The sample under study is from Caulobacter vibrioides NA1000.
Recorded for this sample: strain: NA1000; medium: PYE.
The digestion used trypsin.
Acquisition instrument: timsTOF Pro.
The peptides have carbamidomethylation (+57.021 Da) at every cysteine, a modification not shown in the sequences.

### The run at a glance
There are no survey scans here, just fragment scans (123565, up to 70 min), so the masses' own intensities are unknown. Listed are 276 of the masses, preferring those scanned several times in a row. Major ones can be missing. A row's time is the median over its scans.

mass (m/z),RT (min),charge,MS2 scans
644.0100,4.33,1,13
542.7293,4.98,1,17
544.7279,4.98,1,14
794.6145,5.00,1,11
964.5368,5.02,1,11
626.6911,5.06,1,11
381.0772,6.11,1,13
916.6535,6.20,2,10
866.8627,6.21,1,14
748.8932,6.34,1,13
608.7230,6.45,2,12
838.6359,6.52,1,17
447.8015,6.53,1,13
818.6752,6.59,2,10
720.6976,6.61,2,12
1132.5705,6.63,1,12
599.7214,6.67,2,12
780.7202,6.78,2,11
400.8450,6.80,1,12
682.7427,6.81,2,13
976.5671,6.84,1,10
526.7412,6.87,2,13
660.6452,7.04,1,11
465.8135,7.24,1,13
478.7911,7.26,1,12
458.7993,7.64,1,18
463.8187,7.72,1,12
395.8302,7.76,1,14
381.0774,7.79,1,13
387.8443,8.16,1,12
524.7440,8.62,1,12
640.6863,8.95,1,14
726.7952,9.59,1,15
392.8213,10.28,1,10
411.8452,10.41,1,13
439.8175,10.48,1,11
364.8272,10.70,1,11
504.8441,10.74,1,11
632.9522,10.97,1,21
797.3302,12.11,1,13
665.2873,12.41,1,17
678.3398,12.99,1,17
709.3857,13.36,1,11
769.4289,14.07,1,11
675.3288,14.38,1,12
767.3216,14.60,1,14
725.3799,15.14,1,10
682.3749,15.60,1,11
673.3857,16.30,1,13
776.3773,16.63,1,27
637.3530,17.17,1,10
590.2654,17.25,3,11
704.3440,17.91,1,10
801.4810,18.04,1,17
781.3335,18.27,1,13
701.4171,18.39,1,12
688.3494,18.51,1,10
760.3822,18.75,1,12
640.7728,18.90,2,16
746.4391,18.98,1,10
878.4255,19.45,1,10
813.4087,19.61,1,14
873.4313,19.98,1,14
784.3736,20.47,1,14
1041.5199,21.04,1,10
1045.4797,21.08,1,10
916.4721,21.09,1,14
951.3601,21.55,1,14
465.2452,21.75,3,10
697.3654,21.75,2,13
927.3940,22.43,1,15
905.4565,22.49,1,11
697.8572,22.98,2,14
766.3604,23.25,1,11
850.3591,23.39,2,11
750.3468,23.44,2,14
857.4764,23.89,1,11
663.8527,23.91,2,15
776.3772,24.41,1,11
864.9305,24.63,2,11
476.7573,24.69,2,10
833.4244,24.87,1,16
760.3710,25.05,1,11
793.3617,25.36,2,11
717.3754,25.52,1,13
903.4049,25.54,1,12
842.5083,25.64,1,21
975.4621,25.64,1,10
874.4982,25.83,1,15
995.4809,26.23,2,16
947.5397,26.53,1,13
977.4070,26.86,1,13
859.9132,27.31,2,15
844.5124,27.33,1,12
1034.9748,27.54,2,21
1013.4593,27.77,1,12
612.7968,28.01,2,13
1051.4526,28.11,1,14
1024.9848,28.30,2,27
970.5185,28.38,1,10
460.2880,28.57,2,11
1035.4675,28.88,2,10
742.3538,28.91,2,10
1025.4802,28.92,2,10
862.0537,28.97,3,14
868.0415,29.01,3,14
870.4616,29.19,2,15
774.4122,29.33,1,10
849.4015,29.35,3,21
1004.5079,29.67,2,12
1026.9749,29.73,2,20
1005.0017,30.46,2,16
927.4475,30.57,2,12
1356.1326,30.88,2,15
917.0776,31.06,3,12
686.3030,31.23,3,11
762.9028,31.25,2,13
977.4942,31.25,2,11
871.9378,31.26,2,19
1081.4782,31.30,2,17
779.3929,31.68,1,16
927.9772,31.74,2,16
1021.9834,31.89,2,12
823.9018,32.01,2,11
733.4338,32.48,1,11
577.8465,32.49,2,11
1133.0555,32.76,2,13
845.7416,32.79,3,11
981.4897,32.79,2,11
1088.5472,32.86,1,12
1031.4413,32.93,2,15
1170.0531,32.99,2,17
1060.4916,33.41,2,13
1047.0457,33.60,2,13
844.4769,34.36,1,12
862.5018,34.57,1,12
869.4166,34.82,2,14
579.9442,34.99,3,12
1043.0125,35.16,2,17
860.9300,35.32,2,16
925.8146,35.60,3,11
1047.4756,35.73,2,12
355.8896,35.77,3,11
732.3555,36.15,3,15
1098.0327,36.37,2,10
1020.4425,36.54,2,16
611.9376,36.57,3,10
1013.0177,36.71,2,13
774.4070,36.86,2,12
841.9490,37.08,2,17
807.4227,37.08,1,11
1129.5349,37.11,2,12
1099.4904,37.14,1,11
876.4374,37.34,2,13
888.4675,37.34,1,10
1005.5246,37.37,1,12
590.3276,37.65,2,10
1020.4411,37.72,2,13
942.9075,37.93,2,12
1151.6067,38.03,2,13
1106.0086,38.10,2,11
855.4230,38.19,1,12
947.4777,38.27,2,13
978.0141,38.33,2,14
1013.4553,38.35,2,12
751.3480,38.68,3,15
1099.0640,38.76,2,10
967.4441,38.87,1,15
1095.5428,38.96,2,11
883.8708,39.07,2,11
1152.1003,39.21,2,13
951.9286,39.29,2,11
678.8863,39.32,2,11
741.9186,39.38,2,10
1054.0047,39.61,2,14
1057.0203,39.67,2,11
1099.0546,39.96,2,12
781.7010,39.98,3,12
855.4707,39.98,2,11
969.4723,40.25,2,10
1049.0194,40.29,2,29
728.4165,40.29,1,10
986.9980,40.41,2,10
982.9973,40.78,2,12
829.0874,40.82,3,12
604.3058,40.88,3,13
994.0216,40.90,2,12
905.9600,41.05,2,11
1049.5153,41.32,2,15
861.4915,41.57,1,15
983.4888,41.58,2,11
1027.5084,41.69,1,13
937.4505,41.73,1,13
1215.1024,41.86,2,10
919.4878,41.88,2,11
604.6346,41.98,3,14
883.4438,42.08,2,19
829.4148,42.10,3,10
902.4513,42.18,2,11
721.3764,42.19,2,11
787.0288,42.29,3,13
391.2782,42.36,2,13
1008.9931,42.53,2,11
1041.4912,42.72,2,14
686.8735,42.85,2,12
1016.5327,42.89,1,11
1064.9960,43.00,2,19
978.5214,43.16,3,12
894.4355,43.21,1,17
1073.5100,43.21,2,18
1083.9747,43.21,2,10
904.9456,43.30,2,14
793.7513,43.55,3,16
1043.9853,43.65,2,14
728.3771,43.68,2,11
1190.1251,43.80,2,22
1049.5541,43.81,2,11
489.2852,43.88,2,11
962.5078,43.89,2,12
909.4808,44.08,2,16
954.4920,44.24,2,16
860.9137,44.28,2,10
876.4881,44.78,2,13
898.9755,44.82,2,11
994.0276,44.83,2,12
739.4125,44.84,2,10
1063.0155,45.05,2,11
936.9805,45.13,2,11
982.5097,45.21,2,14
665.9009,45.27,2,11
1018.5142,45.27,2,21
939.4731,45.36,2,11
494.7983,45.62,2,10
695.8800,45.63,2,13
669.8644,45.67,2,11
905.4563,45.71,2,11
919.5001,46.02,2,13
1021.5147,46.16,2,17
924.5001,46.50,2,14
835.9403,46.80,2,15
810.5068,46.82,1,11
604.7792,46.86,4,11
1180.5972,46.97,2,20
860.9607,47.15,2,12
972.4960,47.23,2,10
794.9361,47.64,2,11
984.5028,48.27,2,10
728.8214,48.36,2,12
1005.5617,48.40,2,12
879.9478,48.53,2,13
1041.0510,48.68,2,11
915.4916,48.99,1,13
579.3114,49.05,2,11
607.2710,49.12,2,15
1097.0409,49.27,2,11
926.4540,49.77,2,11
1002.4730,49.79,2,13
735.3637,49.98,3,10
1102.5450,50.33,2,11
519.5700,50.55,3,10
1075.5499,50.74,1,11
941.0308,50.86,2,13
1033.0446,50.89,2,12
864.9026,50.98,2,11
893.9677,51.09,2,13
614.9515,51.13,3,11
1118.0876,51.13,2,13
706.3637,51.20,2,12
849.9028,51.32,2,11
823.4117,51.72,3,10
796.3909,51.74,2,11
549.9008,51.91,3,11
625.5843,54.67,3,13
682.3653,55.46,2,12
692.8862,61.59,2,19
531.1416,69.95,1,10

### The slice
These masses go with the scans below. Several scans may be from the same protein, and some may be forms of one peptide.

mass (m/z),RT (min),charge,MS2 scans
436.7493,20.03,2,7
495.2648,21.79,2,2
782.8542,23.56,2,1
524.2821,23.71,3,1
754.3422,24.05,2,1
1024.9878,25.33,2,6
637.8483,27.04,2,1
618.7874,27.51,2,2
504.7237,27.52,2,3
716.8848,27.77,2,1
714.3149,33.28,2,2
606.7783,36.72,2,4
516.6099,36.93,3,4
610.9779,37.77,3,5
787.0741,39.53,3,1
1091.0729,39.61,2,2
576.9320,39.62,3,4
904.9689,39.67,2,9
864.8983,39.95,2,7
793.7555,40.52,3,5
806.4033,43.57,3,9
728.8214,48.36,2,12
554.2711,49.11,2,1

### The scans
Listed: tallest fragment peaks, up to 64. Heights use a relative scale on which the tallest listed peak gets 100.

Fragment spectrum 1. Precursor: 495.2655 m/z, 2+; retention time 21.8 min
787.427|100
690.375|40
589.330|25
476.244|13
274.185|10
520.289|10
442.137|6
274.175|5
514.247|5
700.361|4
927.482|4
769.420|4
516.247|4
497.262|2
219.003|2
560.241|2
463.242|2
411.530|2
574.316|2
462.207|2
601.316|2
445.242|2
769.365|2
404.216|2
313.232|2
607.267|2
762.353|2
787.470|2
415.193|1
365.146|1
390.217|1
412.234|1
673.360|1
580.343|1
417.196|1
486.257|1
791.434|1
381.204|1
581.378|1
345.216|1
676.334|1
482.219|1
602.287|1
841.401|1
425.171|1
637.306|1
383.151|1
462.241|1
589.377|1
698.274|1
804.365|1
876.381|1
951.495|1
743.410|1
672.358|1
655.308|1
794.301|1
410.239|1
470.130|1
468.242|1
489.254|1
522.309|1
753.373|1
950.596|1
Labelled peaks: 274.185 (y2); 417.196 (internal TISD); 476.244 (y4); 486.257 (p-H2O++); 514.247 (internal PTISD); 589.330 (y5); 601.316 (b6); 672.358 (y6-H2O); 690.375 (y6); 769.420 (y7-H2O); 787.427 (y7)
Leading candidate: TTPTISDVR (prob. 99%)
Source protein: TonB-dependent outer membrane receptor ChvT (chvT, A0A0H3CCA6)

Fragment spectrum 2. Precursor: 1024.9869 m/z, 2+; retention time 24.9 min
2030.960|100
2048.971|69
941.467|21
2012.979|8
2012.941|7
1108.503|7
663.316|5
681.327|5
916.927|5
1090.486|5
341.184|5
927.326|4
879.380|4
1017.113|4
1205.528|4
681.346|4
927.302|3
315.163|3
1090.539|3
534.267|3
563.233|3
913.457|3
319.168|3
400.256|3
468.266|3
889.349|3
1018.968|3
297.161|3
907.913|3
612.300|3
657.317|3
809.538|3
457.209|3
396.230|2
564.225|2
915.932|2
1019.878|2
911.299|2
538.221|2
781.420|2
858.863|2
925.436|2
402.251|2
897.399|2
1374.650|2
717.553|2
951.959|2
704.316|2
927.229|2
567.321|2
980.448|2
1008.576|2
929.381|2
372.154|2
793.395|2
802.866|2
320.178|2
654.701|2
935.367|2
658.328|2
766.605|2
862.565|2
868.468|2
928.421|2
Labelled peaks: 297.161 (b3-H2O); 315.163 (b3); 319.168 (y3); 534.267 (y5); 657.317 (b7); 663.316 (y6-H2O); 681.327 (y6); 802.866 (y16-NH3++); 879.380 (y8-H2O); 897.399 (y8); 915.932 (y18-H2O++); 941.467 (b10); 1090.486 (y10-H2O); 1108.503 (y10); 1205.528 (y11-NH3); 1374.650 (y13-H2O)
Leading candidate: VTNIGGDGLNPNTDFSQGSR (prob. 90%)
Source protein: TonB-dependent outer membrane receptor ChvT (chvT, A0A0H3CCA6)

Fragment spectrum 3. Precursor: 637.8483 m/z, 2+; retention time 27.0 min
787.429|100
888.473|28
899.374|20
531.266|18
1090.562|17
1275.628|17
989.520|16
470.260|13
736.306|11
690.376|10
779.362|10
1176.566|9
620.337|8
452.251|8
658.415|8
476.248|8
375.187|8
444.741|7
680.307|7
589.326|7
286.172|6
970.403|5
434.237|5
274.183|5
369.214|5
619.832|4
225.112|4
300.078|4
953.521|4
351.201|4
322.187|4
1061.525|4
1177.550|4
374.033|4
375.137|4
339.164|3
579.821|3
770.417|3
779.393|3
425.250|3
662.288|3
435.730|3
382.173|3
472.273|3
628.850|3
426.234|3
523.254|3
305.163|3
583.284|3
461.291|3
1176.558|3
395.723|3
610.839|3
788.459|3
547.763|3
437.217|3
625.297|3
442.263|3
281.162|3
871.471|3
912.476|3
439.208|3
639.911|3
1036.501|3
Relative to scan 1, the neutral mass is about 285.17 Da heavier. The peaks in common include scan 1's y2, y4, y5, y6 and y7.
Labelled peaks: 274.183 (y2); 286.172 (b3); 369.214 (b4-H2O); 435.730 (y8-H2O++); 444.741 (y8++); 470.260 (b5-H2O); 476.248 (y4); 589.326 (y5); 628.850 (p-H2O++); 690.376 (y6); 770.417 (y7-NH3); 787.429 (y7); 888.473 (y8); 989.520 (y9); 1090.562 (y10)
Leading candidate: AITTTPTISDVR (prob. 99%)
Source protein: TonB-dependent outer membrane receptor ChvT (chvT, A0A0H3CCA6)

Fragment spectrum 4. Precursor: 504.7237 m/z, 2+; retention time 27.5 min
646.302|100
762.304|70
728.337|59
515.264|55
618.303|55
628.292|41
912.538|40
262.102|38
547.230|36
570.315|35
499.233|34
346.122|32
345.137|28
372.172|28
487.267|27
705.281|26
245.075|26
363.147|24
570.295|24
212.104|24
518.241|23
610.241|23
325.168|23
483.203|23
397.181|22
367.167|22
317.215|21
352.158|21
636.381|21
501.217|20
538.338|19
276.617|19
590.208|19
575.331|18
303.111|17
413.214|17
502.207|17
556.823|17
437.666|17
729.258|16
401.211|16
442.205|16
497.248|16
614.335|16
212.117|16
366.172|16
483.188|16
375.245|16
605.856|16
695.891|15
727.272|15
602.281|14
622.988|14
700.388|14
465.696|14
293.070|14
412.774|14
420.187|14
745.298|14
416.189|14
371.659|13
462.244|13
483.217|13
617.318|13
Labelled peaks: 245.075 (y2-NH3); 262.102 (y2); 345.137 (y3-H2O); 346.122 (y3-NH3); 363.147 (y3); 401.211 (b4); 487.267 (a6); 497.248 (b6-H2O); 515.264 (b6); 618.303 (a7); 628.292 (b7-H2O); 646.302 (b7); 705.281 (y7); 762.304 (y8)
Leading candidate: VFGPGGMTQD (prob. 99%)
Source protein: TonB-dependent outer membrane receptor ChvT (chvT, A0A0H3CCA6)

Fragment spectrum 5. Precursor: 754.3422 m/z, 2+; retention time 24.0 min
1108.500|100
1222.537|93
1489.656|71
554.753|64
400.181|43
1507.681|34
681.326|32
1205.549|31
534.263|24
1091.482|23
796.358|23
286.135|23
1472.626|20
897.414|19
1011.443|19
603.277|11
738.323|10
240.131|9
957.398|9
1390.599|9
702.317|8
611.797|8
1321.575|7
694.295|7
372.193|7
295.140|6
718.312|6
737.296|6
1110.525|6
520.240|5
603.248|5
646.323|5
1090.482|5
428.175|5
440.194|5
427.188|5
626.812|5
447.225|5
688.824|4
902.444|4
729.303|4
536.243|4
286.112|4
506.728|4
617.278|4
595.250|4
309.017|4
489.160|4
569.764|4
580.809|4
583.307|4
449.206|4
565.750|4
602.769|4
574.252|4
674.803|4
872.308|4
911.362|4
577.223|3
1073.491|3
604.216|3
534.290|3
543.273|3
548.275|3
Relative to scan 2, the neutral mass is about 541.29 Da lighter. The peaks in common include that scan's y5, y6, y8 and y10. Moved by the same mass: scan 2's b10 to 400.181 (b4 here).
Labelled peaks: 286.135 (b3); 400.181 (b4); 428.175 (internal PNTD); 440.194 (y8-H2O++); 447.225 (y4); 449.206 (y8++); 534.263 (y5); 554.753 (y10++); 602.769 (y11-H2O++); 681.326 (y6); 796.358 (y7); 897.414 (y8); 957.398 (b9-NH3); 1011.443 (y9); 1090.482 (y10-H2O); 1091.482 (y10-NH3); 1108.500 (y10); 1222.537 (y11); 1507.681 (p)
Leading candidate: DGLNPNTDFSQGSR (prob. 99%)
Source protein: TonB-dependent outer membrane receptor ChvT (chvT, A0A0H3CCA6)

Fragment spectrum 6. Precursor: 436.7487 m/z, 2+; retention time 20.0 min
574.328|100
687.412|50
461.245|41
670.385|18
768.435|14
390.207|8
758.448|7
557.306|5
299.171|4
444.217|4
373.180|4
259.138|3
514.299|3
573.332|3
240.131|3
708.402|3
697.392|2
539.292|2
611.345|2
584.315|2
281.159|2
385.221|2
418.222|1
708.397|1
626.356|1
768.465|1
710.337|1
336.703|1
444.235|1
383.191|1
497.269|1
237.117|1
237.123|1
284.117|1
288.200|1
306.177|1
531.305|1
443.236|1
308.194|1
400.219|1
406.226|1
Labelled peaks: 259.138 (y2-NH3); 281.159 (b3-H2O); 299.171 (b3); 373.180 (y3-NH3); 390.207 (y3); 400.219 (internal LANT); 443.236 (y4-H2O); 444.217 (y4-NH3); 461.245 (y4); 557.306 (y5-NH3); 574.328 (y5); 670.385 (y6-NH3); 687.412 (y6); 758.448 (y7)
Leading candidate: NAILANTR (prob. 99%)
Source protein: TonB-dependent outer membrane receptor ChvT (chvT, A0A0H3CCA6)

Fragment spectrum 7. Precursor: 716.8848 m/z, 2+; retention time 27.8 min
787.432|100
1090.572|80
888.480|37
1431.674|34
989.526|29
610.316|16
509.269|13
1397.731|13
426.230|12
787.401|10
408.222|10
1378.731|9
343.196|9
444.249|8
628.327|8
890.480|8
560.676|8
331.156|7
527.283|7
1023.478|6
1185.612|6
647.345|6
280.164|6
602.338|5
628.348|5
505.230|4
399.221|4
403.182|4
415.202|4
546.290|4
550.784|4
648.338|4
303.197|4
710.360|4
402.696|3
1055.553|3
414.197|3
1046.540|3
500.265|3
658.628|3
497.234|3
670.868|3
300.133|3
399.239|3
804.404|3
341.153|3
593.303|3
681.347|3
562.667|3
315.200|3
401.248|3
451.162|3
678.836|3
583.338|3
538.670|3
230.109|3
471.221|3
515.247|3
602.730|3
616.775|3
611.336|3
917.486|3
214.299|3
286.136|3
Compared with scan 3, the neutral mass is about 158.07 Da heavier. Shared peaks include that scan's y7, y8, y9 and y10. Moved by the same mass: that scan's b3 to 444.249 (b5 here).
Labelled peaks: 230.109 (b3); 343.196 (b4); 399.221 (internal PTIS); 426.230 (b5-H2O); 444.249 (b5); 527.283 (b6-H2O); 602.338 (y11++); 628.327 (b7-H2O); 787.432 (y7); 888.480 (y8); 989.526 (y9); 1090.572 (y10)
Leading candidate: TGAITTTPTISDVR (prob. 90%)
Source protein: TonB-dependent outer membrane receptor ChvT (chvT, A0A0H3CCA6)

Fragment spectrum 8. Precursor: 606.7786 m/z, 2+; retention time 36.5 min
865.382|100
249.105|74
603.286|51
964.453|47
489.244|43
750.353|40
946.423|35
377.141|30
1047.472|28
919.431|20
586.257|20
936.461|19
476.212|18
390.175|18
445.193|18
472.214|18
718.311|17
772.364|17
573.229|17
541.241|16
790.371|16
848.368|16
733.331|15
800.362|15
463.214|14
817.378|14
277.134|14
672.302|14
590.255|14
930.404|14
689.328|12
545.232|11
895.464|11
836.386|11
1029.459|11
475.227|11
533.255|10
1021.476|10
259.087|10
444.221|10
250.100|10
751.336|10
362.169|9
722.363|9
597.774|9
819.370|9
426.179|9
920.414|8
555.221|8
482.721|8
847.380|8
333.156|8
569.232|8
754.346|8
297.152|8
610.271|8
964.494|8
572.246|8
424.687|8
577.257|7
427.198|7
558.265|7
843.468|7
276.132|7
Labelled peaks: 249.105 (y2); 276.132 (b2); 333.156 (b3); 362.169 (internal FDV); 390.175 (b4); 445.193 (y4-H2O); 463.214 (internal FDVT); 472.214 (b5-NH3); 476.212 (internal VNFD); 489.244 (b5); 586.257 (b6-NH3); 597.774 (p-H2O++); 603.286 (b6); 610.271 (y5); 722.363 (a7); 733.331 (b7-NH3); 750.353 (b7); 847.380 (b8-H2O); 865.382 (b8); 964.453 (b9)
Leading candidate: FQGGVNFDVTE (prob. 99%)
Source protein: TonB-dependent outer membrane receptor ChvT (chvT, A0A0H3CCA6)

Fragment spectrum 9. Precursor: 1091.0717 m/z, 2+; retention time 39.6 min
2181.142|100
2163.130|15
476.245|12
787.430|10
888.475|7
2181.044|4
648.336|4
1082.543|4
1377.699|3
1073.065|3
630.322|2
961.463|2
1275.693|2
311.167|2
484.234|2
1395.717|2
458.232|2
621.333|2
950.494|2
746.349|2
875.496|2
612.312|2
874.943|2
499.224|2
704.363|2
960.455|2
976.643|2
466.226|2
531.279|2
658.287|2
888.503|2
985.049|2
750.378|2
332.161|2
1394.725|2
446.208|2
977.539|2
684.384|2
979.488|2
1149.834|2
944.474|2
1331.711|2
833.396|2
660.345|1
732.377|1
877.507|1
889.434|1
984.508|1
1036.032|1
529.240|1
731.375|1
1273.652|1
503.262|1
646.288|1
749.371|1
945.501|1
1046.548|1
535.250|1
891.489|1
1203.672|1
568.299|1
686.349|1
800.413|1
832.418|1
Relative to scan 3, the neutral mass is about 906.45 Da heavier. Shared peaks include scan 3's y4, y7 and y8.
Labelled peaks: 458.232 (y4-H2O); 476.245 (y4); 630.322 (b6-H2O); 648.336 (b6); 731.375 (b7-H2O); 749.371 (b7); 787.430 (y7); 832.418 (b8-H2O); 833.396 (b8-NH3); 874.943 (y17++); 888.475 (y8); 889.434 (b9-H2O); 961.463 (b10-NH3); 1082.543 (p-NH3++); 1203.672 (y11); 1331.711 (y13); 1377.699 (b14-NH3); 1394.725 (b14); 1395.717 (b14 iso1); 2181.142 (p)
Leading candidate: ITAFNTTTGAITTTPTISDVR (prob. 90%)
Source protein: TonB-dependent outer membrane receptor ChvT (chvT, A0A0H3CCA6)

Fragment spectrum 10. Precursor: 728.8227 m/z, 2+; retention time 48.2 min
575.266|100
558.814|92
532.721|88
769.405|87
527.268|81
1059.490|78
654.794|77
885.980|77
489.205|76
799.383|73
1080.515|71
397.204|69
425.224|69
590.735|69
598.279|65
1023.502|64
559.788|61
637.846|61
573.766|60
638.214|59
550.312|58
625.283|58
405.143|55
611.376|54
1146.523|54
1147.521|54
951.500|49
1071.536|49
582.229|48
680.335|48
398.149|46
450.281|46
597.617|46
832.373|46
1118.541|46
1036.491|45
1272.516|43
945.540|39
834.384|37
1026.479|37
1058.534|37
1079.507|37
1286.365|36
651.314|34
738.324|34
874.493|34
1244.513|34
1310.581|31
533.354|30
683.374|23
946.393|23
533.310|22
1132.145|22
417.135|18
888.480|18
Labelled peaks: 398.149 (y3); 417.135 (b4-H2O); 573.766 (b10++); 582.229 (b5); 625.283 (y5); 832.373 (b7); 946.393 (b8); 1059.490 (b9); 1079.507 (y9); 1146.523 (b10); 1147.521 (b10 iso1)
Leading candidate: DDFGFIHNLSYE (prob. 99%)
Source protein: TonB-dependent outer membrane receptor ChvT (chvT, A0A0H3CCA6)

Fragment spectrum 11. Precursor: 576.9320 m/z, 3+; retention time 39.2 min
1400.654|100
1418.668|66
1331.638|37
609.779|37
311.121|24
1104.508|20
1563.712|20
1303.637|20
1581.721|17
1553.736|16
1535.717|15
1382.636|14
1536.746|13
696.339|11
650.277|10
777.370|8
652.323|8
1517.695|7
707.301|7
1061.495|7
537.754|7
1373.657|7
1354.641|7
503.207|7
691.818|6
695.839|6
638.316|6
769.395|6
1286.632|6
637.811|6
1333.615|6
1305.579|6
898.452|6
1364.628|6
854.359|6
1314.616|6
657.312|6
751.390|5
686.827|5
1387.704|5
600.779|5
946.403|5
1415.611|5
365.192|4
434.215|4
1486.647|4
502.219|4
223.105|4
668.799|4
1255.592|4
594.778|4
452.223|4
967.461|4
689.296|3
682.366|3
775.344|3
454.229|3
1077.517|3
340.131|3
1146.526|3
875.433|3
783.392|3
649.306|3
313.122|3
Against scan 10, this peptide measures about 272.14 Da heavier. Moved by the same mass: that scan's b5 to 854.359 (b8 here), b7 to 1104.508 (b10 here), b9 to 1331.638 (b12 here), b10 to 1418.668 (b13 here).
Labelled peaks: 311.121 (y2); 365.192 (internal IHN); 452.223 (internal HNLS); 503.207 (b5); 600.779 (b11-H2O++); 609.779 (b11++); 650.277 (b6); 657.312 (b12-H2O++); 689.296 (b7-H2O); 707.301 (b7); 854.359 (b8); 875.433 (y7); 967.461 (b9); 1061.495 (y9-H2O); 1104.508 (b10); 1303.637 (a12); 1314.616 (b12-NH3); 1331.638 (b12); 1400.654 (b13-H2O); 1418.668 (b13); 1553.736 (a14); 1563.712 (b14-H2O); 1581.721 (b14)
Leading candidate: GSKDDFGFIHNLSYE (prob. 99%)
Source protein: TonB-dependent outer membrane receptor ChvT (chvT, A0A0H3CCA6)

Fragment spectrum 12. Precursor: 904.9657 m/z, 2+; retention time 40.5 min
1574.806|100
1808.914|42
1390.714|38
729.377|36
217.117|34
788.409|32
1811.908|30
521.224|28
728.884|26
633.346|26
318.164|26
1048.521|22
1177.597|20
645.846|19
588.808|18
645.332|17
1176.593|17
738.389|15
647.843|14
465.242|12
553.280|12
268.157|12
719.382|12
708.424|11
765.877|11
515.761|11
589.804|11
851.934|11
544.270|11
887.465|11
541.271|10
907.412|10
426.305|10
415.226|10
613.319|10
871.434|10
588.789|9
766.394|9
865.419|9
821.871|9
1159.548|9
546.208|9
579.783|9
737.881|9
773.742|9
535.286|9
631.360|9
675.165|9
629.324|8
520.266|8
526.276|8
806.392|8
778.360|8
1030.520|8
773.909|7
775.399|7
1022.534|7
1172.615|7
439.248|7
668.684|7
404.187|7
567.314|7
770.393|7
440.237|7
Labelled peaks: 217.117 (y2); 318.164 (y3); 520.266 (y5); 613.319 (b6-H2O); 633.346 (y6); 1030.520 (b10-H2O); 1048.521 (b10); 1159.548 (b12-NH3); 1176.593 (b12); 1177.597 (b12 iso1); 1390.714 (b14); 1574.806 (b16-H2O); 1808.914 (p)
Leading candidate: TPITAFNTTTGAITTTPT (prob. 85%)
Source protein: TonB-dependent outer membrane receptor ChvT (chvT, A0A0H3CCA6)

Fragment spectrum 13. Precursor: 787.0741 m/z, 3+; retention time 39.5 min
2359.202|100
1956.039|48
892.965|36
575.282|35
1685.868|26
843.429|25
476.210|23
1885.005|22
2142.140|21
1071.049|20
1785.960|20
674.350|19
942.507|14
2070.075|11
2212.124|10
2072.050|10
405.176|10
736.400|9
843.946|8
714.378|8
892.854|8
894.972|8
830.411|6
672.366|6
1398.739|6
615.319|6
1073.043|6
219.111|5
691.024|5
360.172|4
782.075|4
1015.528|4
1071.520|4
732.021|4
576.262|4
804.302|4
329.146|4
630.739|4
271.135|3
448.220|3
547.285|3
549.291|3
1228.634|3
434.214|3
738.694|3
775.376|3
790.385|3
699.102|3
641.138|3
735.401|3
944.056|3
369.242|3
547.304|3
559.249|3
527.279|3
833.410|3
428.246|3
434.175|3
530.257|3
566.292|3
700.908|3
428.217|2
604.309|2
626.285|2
Labelled peaks: 219.111 (b2); 329.146 (internal AADA); 405.176 (b4); 434.214 (y3); 448.220 (a5); 476.210 (b5); 547.285 (a6); 547.304 (y4); 575.282 (b6); 674.350 (b7); 735.401 (y14++); 830.411 (y7); 843.429 (y16++); 892.965 (y17++); 942.507 (y18++); 1015.528 (y9); 1071.049 (y21++); 1228.634 (y11); 1398.739 (y13); 1685.868 (y16); 2070.075 (y20); 2212.124 (y22); 2359.202 (p)
Leading candidate: FAADAVVDTAGIVNGKPGEIVCR (prob. 99%)
Source protein: TonB-dependent outer membrane receptor ChvT (chvT, A0A0H3CCA6)

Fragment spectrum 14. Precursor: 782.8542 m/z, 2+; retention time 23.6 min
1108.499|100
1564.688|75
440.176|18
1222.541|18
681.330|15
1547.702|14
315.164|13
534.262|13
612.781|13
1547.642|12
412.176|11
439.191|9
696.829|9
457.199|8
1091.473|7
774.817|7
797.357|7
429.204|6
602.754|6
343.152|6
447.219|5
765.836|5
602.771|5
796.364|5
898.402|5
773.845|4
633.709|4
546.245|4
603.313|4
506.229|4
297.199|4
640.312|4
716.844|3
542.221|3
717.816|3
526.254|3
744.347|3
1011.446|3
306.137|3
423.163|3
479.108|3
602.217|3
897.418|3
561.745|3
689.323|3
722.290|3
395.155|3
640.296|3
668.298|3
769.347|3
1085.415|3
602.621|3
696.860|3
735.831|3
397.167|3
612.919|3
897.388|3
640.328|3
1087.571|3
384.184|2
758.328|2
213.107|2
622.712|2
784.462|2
Against scan 5, this peptide measures about 57.02 Da heavier. Shared peaks include scan 5's y5, y6, y7, y9, y10 and y11. Shifted by that mass: scan 5's b4 to 457.199 (b5 here).
Labelled peaks: 439.191 (b5-H2O); 440.176 (b5-NH3); 457.199 (b5); 506.229 (y9++); 534.262 (y5); 546.245 (y10-NH3++); 602.771 (y11-H2O++); 668.298 (b7); 681.330 (y6); 696.829 (y13++); 769.347 (b8); 773.845 (p-H2O++); 796.364 (y7); 1011.446 (y9); 1091.473 (y10-NH3); 1108.499 (y10); 1222.541 (y11); 1564.688 (p)
Leading candidate: GDGLNPNTDFSQGSR (prob. 99%)
Source protein: TonB-dependent outer membrane receptor ChvT (chvT, A0A0H3CCA6)

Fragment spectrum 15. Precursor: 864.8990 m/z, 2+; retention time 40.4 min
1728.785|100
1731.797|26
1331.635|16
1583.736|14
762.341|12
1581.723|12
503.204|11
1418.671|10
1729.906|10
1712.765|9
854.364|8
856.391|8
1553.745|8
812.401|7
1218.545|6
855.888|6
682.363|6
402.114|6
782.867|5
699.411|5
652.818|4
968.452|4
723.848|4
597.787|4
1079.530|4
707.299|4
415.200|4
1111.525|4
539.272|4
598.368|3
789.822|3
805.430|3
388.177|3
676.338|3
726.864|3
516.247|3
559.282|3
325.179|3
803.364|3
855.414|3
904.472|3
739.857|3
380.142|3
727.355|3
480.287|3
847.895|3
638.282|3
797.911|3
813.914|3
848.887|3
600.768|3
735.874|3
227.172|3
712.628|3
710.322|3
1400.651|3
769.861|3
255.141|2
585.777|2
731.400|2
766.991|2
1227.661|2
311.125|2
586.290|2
Same neutral mass as scan 11, at another charge. Recurring here: that scan's b5, b7, b8, b12, b13, b14 and y2.
Labelled peaks: 255.141 (b3-H2O); 311.125 (y2); 380.142 (y3-H2O); 388.177 (b4); 503.204 (b5); 600.768 (b11-H2O++); 707.299 (b7); 762.341 (y6); 782.867 (b14-NH3++); 854.364 (b8); 855.888 (p-H2O++); 856.391 (p-NH3++); 1079.530 (y9); 1218.545 (b11); 1331.635 (b12); 1400.651 (b13-H2O); 1418.671 (b13); 1553.745 (a14); 1581.723 (b14); 1728.785 (p)
Leading candidate: GSKDDFGFIHNLSYE (prob. 99%)
Source protein: TonB-dependent outer membrane receptor ChvT (chvT, A0A0H3CCA6)

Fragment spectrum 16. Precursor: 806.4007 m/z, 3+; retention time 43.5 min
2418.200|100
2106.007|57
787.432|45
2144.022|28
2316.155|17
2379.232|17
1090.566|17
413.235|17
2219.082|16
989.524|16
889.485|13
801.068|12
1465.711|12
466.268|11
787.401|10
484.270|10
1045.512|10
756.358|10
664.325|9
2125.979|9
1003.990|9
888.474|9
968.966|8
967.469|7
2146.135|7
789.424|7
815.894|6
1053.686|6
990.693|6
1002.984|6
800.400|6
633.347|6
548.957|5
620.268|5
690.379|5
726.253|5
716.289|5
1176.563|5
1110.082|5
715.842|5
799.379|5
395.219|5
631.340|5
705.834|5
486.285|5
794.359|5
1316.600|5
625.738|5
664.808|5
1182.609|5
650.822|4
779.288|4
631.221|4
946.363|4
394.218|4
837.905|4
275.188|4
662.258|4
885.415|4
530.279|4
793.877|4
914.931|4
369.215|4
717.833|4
Labelled peaks: no ion series assigned
Leading candidate: unknown

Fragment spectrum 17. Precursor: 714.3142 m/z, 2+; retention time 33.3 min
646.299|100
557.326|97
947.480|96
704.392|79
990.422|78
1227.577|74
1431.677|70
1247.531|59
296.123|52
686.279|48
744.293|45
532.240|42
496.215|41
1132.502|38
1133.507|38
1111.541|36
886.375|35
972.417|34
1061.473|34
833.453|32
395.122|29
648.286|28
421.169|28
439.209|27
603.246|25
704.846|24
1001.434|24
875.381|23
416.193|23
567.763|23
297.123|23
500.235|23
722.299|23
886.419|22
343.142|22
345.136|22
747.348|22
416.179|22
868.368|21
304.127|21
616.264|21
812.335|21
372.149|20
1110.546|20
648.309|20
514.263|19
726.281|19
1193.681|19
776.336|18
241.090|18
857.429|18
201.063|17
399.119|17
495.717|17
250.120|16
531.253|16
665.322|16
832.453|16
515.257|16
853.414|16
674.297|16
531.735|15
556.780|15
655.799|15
Labelled peaks: 296.123 (y2); 421.169 (y4-NH3); 515.257 (b6); 646.299 (b7); 747.348 (b8); 972.417 (b10-H2O); 990.422 (b10); 1061.473 (b11); 1132.502 (b12); 1133.507 (b12 iso1)
Leading candidate: VFGPGGMTQDAANY (prob. 90%)
Source protein: TonB-dependent outer membrane receptor ChvT (chvT, A0A0H3CCA6)

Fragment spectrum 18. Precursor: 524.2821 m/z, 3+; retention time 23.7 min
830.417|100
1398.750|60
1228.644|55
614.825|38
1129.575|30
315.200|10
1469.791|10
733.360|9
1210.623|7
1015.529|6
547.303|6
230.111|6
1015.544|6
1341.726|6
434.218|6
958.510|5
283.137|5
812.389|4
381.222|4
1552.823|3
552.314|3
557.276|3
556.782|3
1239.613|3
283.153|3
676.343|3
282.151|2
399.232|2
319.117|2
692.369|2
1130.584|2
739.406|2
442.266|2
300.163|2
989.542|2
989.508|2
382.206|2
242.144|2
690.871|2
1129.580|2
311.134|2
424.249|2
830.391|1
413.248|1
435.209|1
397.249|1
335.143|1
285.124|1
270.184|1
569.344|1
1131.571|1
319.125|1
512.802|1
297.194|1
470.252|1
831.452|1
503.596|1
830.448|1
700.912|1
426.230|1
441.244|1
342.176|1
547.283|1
Relative to scan 13, the neutral mass is about 788.38 Da lighter. Shared peaks include that scan's y3, y4, y7, y9, y11 and y13.
Labelled peaks: 230.111 (b3); 399.232 (internal VNGK); 424.249 (b5-H2O); 434.218 (y3); 442.266 (b5); 547.303 (y4); 556.782 (y10-NH3++); 614.825 (y11++); 676.343 (y5); 690.871 (y13-H2O++); 733.360 (y6); 830.417 (y7); 958.510 (y8); 1015.529 (y9); 1129.580 (y10); 1130.584 (y10 iso1); 1210.623 (y11-H2O); 1228.644 (y11); 1341.726 (y12); 1398.750 (y13); 1469.791 (y14)
Leading candidate: TAGIVNGKPGEIVCR (prob. 99%)
Source protein: TonB-dependent outer membrane receptor ChvT (chvT, A0A0H3CCA6)

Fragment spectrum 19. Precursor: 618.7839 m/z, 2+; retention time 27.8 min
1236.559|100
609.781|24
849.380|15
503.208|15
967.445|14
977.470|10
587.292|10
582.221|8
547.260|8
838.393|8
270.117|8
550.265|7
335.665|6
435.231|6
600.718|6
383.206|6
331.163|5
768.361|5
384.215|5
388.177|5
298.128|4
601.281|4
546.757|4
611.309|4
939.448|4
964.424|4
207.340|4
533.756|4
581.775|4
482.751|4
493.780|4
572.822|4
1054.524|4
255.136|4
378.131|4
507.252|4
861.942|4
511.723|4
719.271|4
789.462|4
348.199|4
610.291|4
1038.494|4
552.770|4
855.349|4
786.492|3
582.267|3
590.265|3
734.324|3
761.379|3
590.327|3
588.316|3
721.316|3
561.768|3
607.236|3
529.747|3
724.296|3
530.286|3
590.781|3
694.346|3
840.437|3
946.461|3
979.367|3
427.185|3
Compared with scan 11, this peptide measures about 492.22 Da lighter. Recurring here: scan 11's b5 and b9. Moved by the same mass: scan 11's y7 to 383.206 (y3 here).
Labelled peaks: 270.117 (y2); 383.206 (y3); 388.177 (b4); 503.208 (b5); 546.757 (y9++); 587.292 (y5); 590.265 (y10++); 609.781 (p-H2O++); 849.380 (y7); 939.448 (a9); 964.424 (y8); 967.445 (b9); 1236.559 (p)
Leading candidate: GSKDDFGFIHN (prob. 99%)
Source protein: TonB-dependent outer membrane receptor ChvT (chvT, A0A0H3CCA6)

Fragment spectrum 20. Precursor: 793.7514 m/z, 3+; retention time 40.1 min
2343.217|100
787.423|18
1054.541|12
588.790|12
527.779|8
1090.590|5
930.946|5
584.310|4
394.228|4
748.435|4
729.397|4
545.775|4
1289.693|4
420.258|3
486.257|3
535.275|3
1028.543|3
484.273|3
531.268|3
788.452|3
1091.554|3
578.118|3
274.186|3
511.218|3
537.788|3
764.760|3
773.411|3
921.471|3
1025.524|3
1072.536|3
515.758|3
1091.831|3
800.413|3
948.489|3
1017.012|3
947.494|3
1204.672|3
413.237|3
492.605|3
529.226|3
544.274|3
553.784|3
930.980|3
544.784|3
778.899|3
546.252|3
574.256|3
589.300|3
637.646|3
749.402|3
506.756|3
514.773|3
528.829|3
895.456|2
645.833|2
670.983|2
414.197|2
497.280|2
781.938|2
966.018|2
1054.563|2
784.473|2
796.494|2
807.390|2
Against scan 7, this peptide measures about 946.48 Da heavier. Shared peaks include that scan's y7 and y10. Shifted by that mass: scan 7's b4 to 1289.693 (b13 here).
Labelled peaks: 274.186 (y2); 413.237 (b4); 484.273 (b5); 486.257 (y9-H2O++); 787.423 (y7); 947.494 (b9); 948.489 (y18++); 1025.524 (y20-H2O++); 1090.590 (y10); 1289.693 (b13)
Leading candidate: TPITAFNTTTGAITTTPTISDVR (prob. 90%)
Source protein: TonB-dependent outer membrane receptor ChvT (chvT, A0A0H3CCA6)

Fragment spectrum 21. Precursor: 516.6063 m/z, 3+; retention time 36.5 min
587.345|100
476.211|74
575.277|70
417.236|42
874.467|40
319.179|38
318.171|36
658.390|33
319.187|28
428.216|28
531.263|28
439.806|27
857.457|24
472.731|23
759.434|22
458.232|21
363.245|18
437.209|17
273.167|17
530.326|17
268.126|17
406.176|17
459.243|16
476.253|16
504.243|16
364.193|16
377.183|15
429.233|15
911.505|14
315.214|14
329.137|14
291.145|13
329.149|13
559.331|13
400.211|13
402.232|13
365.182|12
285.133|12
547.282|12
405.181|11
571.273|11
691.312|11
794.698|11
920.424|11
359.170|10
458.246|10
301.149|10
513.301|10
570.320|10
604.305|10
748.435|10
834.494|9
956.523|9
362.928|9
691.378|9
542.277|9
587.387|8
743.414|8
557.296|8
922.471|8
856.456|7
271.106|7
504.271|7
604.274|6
Relative to scan 13, the neutral mass is about 811.40 Da lighter. The peaks in common include that scan's b4, b5 and b6. Moved by the same mass: that scan's y13 to 587.345 (y6 here), y16 to 874.467 (y9 here).
Labelled peaks: 301.149 (y3-NH3); 377.183 (a4); 400.211 (y4-NH3); 405.181 (b4); 476.211 (b5); 513.301 (y5-NH3); 530.326 (y5); 547.282 (a6); 570.320 (y6-NH3); 575.277 (b6); 587.345 (y6); 658.390 (y7); 759.434 (y8); 856.456 (y9-H2O); 874.467 (y9); 956.523 (y10-NH3)
Leading candidate: FAADAVVDTAGIVNGK (prob. 99%)
Source protein: TonB-dependent outer membrane receptor ChvT (chvT, A0A0H3CCA6)

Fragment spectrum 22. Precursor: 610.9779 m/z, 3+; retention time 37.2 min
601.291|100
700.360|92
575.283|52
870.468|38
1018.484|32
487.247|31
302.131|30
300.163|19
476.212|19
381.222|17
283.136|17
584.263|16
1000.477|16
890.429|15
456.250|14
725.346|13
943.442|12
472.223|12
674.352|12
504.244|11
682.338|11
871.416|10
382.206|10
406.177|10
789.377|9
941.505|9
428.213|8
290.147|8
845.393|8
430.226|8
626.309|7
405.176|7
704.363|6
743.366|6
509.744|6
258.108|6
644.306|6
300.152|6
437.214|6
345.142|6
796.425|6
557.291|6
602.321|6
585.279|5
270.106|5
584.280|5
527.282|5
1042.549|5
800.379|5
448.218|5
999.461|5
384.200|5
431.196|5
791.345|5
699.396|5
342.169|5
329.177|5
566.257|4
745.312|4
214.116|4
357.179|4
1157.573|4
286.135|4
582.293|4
Relative to scan 21, the neutral mass is about 283.11 Da heavier. Shared peaks include that scan's b4, b5 and b6. Moved by the same mass: scan 21's y6 to 870.468 (y9 here), y7 to 941.505 (y10 here), y8 to 1042.549 (y11 here), y9 to 1157.573 (y12 here).
Labelled peaks: 214.116 (internal VN); 258.108 (internal AAD); 290.147 (b3); 300.163 (internal NGK); 302.131 (y3); 342.169 (y7-NH3++); 345.142 (internal DTAG); 405.176 (b4); 430.226 (y4); 448.218 (a5); 476.212 (b5); 487.247 (y5); 575.283 (b6); 584.263 (y6-NH3); 601.291 (y6); 674.352 (b7); 700.360 (y7); 789.377 (b8); 796.425 (y8-NH3); 870.468 (y9); 890.429 (b9); 941.505 (y10); 943.442 (b10-H2O); 1000.477 (b11-H2O); 1018.484 (b11); 1042.549 (y11); 1157.573 (y12)
Leading candidate: FAADAVVDTAGIVNGKPGE (prob. 99%)
Source protein: TonB-dependent outer membrane receptor ChvT (chvT, A0A0H3CCA6)

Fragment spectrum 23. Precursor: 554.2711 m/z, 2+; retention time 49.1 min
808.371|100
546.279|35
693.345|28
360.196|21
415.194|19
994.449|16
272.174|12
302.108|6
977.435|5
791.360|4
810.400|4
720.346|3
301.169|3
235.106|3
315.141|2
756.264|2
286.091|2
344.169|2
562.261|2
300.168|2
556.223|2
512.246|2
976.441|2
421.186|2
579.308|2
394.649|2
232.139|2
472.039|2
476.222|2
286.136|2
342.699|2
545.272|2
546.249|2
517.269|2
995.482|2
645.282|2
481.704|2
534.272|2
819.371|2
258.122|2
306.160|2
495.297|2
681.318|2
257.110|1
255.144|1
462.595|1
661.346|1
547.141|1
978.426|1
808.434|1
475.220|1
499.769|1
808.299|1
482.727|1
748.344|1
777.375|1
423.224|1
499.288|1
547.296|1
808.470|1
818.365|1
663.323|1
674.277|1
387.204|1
Labelled peaks: 232.139 (y2); 272.174 (a2); 300.168 (b2); 315.141 (internal WGA); 360.196 (y4); 387.204 (a3); 415.194 (b3); 534.272 (a4); 545.272 (p-H2O++); 546.279 (y5); 562.261 (b4); 693.345 (y6); 720.346 (a5); 748.344 (b5); 808.371 (y7); 976.441 (y8-H2O); 977.435 (y8-NH3); 994.449 (y8)
Leading candidate: LWDFWGAGR (prob. 99%)
Source protein: TonB-dependent outer membrane receptor ChvT (chvT, A0A0H3CCA6)

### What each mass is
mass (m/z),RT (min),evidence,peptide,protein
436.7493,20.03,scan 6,NAILANTR,chvT
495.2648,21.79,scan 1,TTPTISDVR,chvT
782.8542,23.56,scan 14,GDGLNPNTDFSQGSR,chvT
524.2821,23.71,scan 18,TAGIVNGKPGEIVCR,chvT
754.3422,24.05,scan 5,DGLNPNTDFSQGSR,chvT
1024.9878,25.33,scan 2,VTNIGGDGLNPNTDFSQGSR,chvT
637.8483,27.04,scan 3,AITTTPTISDVR,chvT
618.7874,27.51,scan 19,GSKDDFGFIHN,chvT
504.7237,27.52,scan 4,VFGPGGMTQD,chvT
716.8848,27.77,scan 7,TGAITTTPTISDVR,chvT
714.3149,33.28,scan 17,VFGPGGMTQDAANY,chvT
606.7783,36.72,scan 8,FQGGVNFDVTE,chvT
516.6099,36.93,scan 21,FAADAVVDTAGIVNGK,chvT
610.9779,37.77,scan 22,FAADAVVDTAGIVNGKPGE,chvT
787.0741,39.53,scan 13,FAADAVVDTAGIVNGKPGEIVCR,chvT
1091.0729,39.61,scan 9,ITAFNTTTGAITTTPTISDVR,chvT
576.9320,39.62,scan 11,GSKDDFGFIHNLSYE,chvT
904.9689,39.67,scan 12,TPITAFNTTTGAITTTPT,chvT
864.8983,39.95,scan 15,GSKDDFGFIHNLSYE,chvT
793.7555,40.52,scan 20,TPITAFNTTTGAITTTPTISDVR,chvT
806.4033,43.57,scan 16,no label,-
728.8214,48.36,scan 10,DDFGFIHNLSYE,chvT
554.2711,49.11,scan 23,LWDFWGAGR,chvT

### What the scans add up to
- Scans 1, 2, 3, 4, 5, 6, 7, 8, 9, 10, 11, 12, 13, 14, 15, 17, 18, 19, 20, 21, 22 and 23: 21 peptides of TonB-dependent outer membrane receptor ChvT (chvT, A0A0H3CCA6). These scans cover residues 345-364, 373-383, 443-473, 500-514, 538-560, 604-617 and 641-649 of its 1093 residues.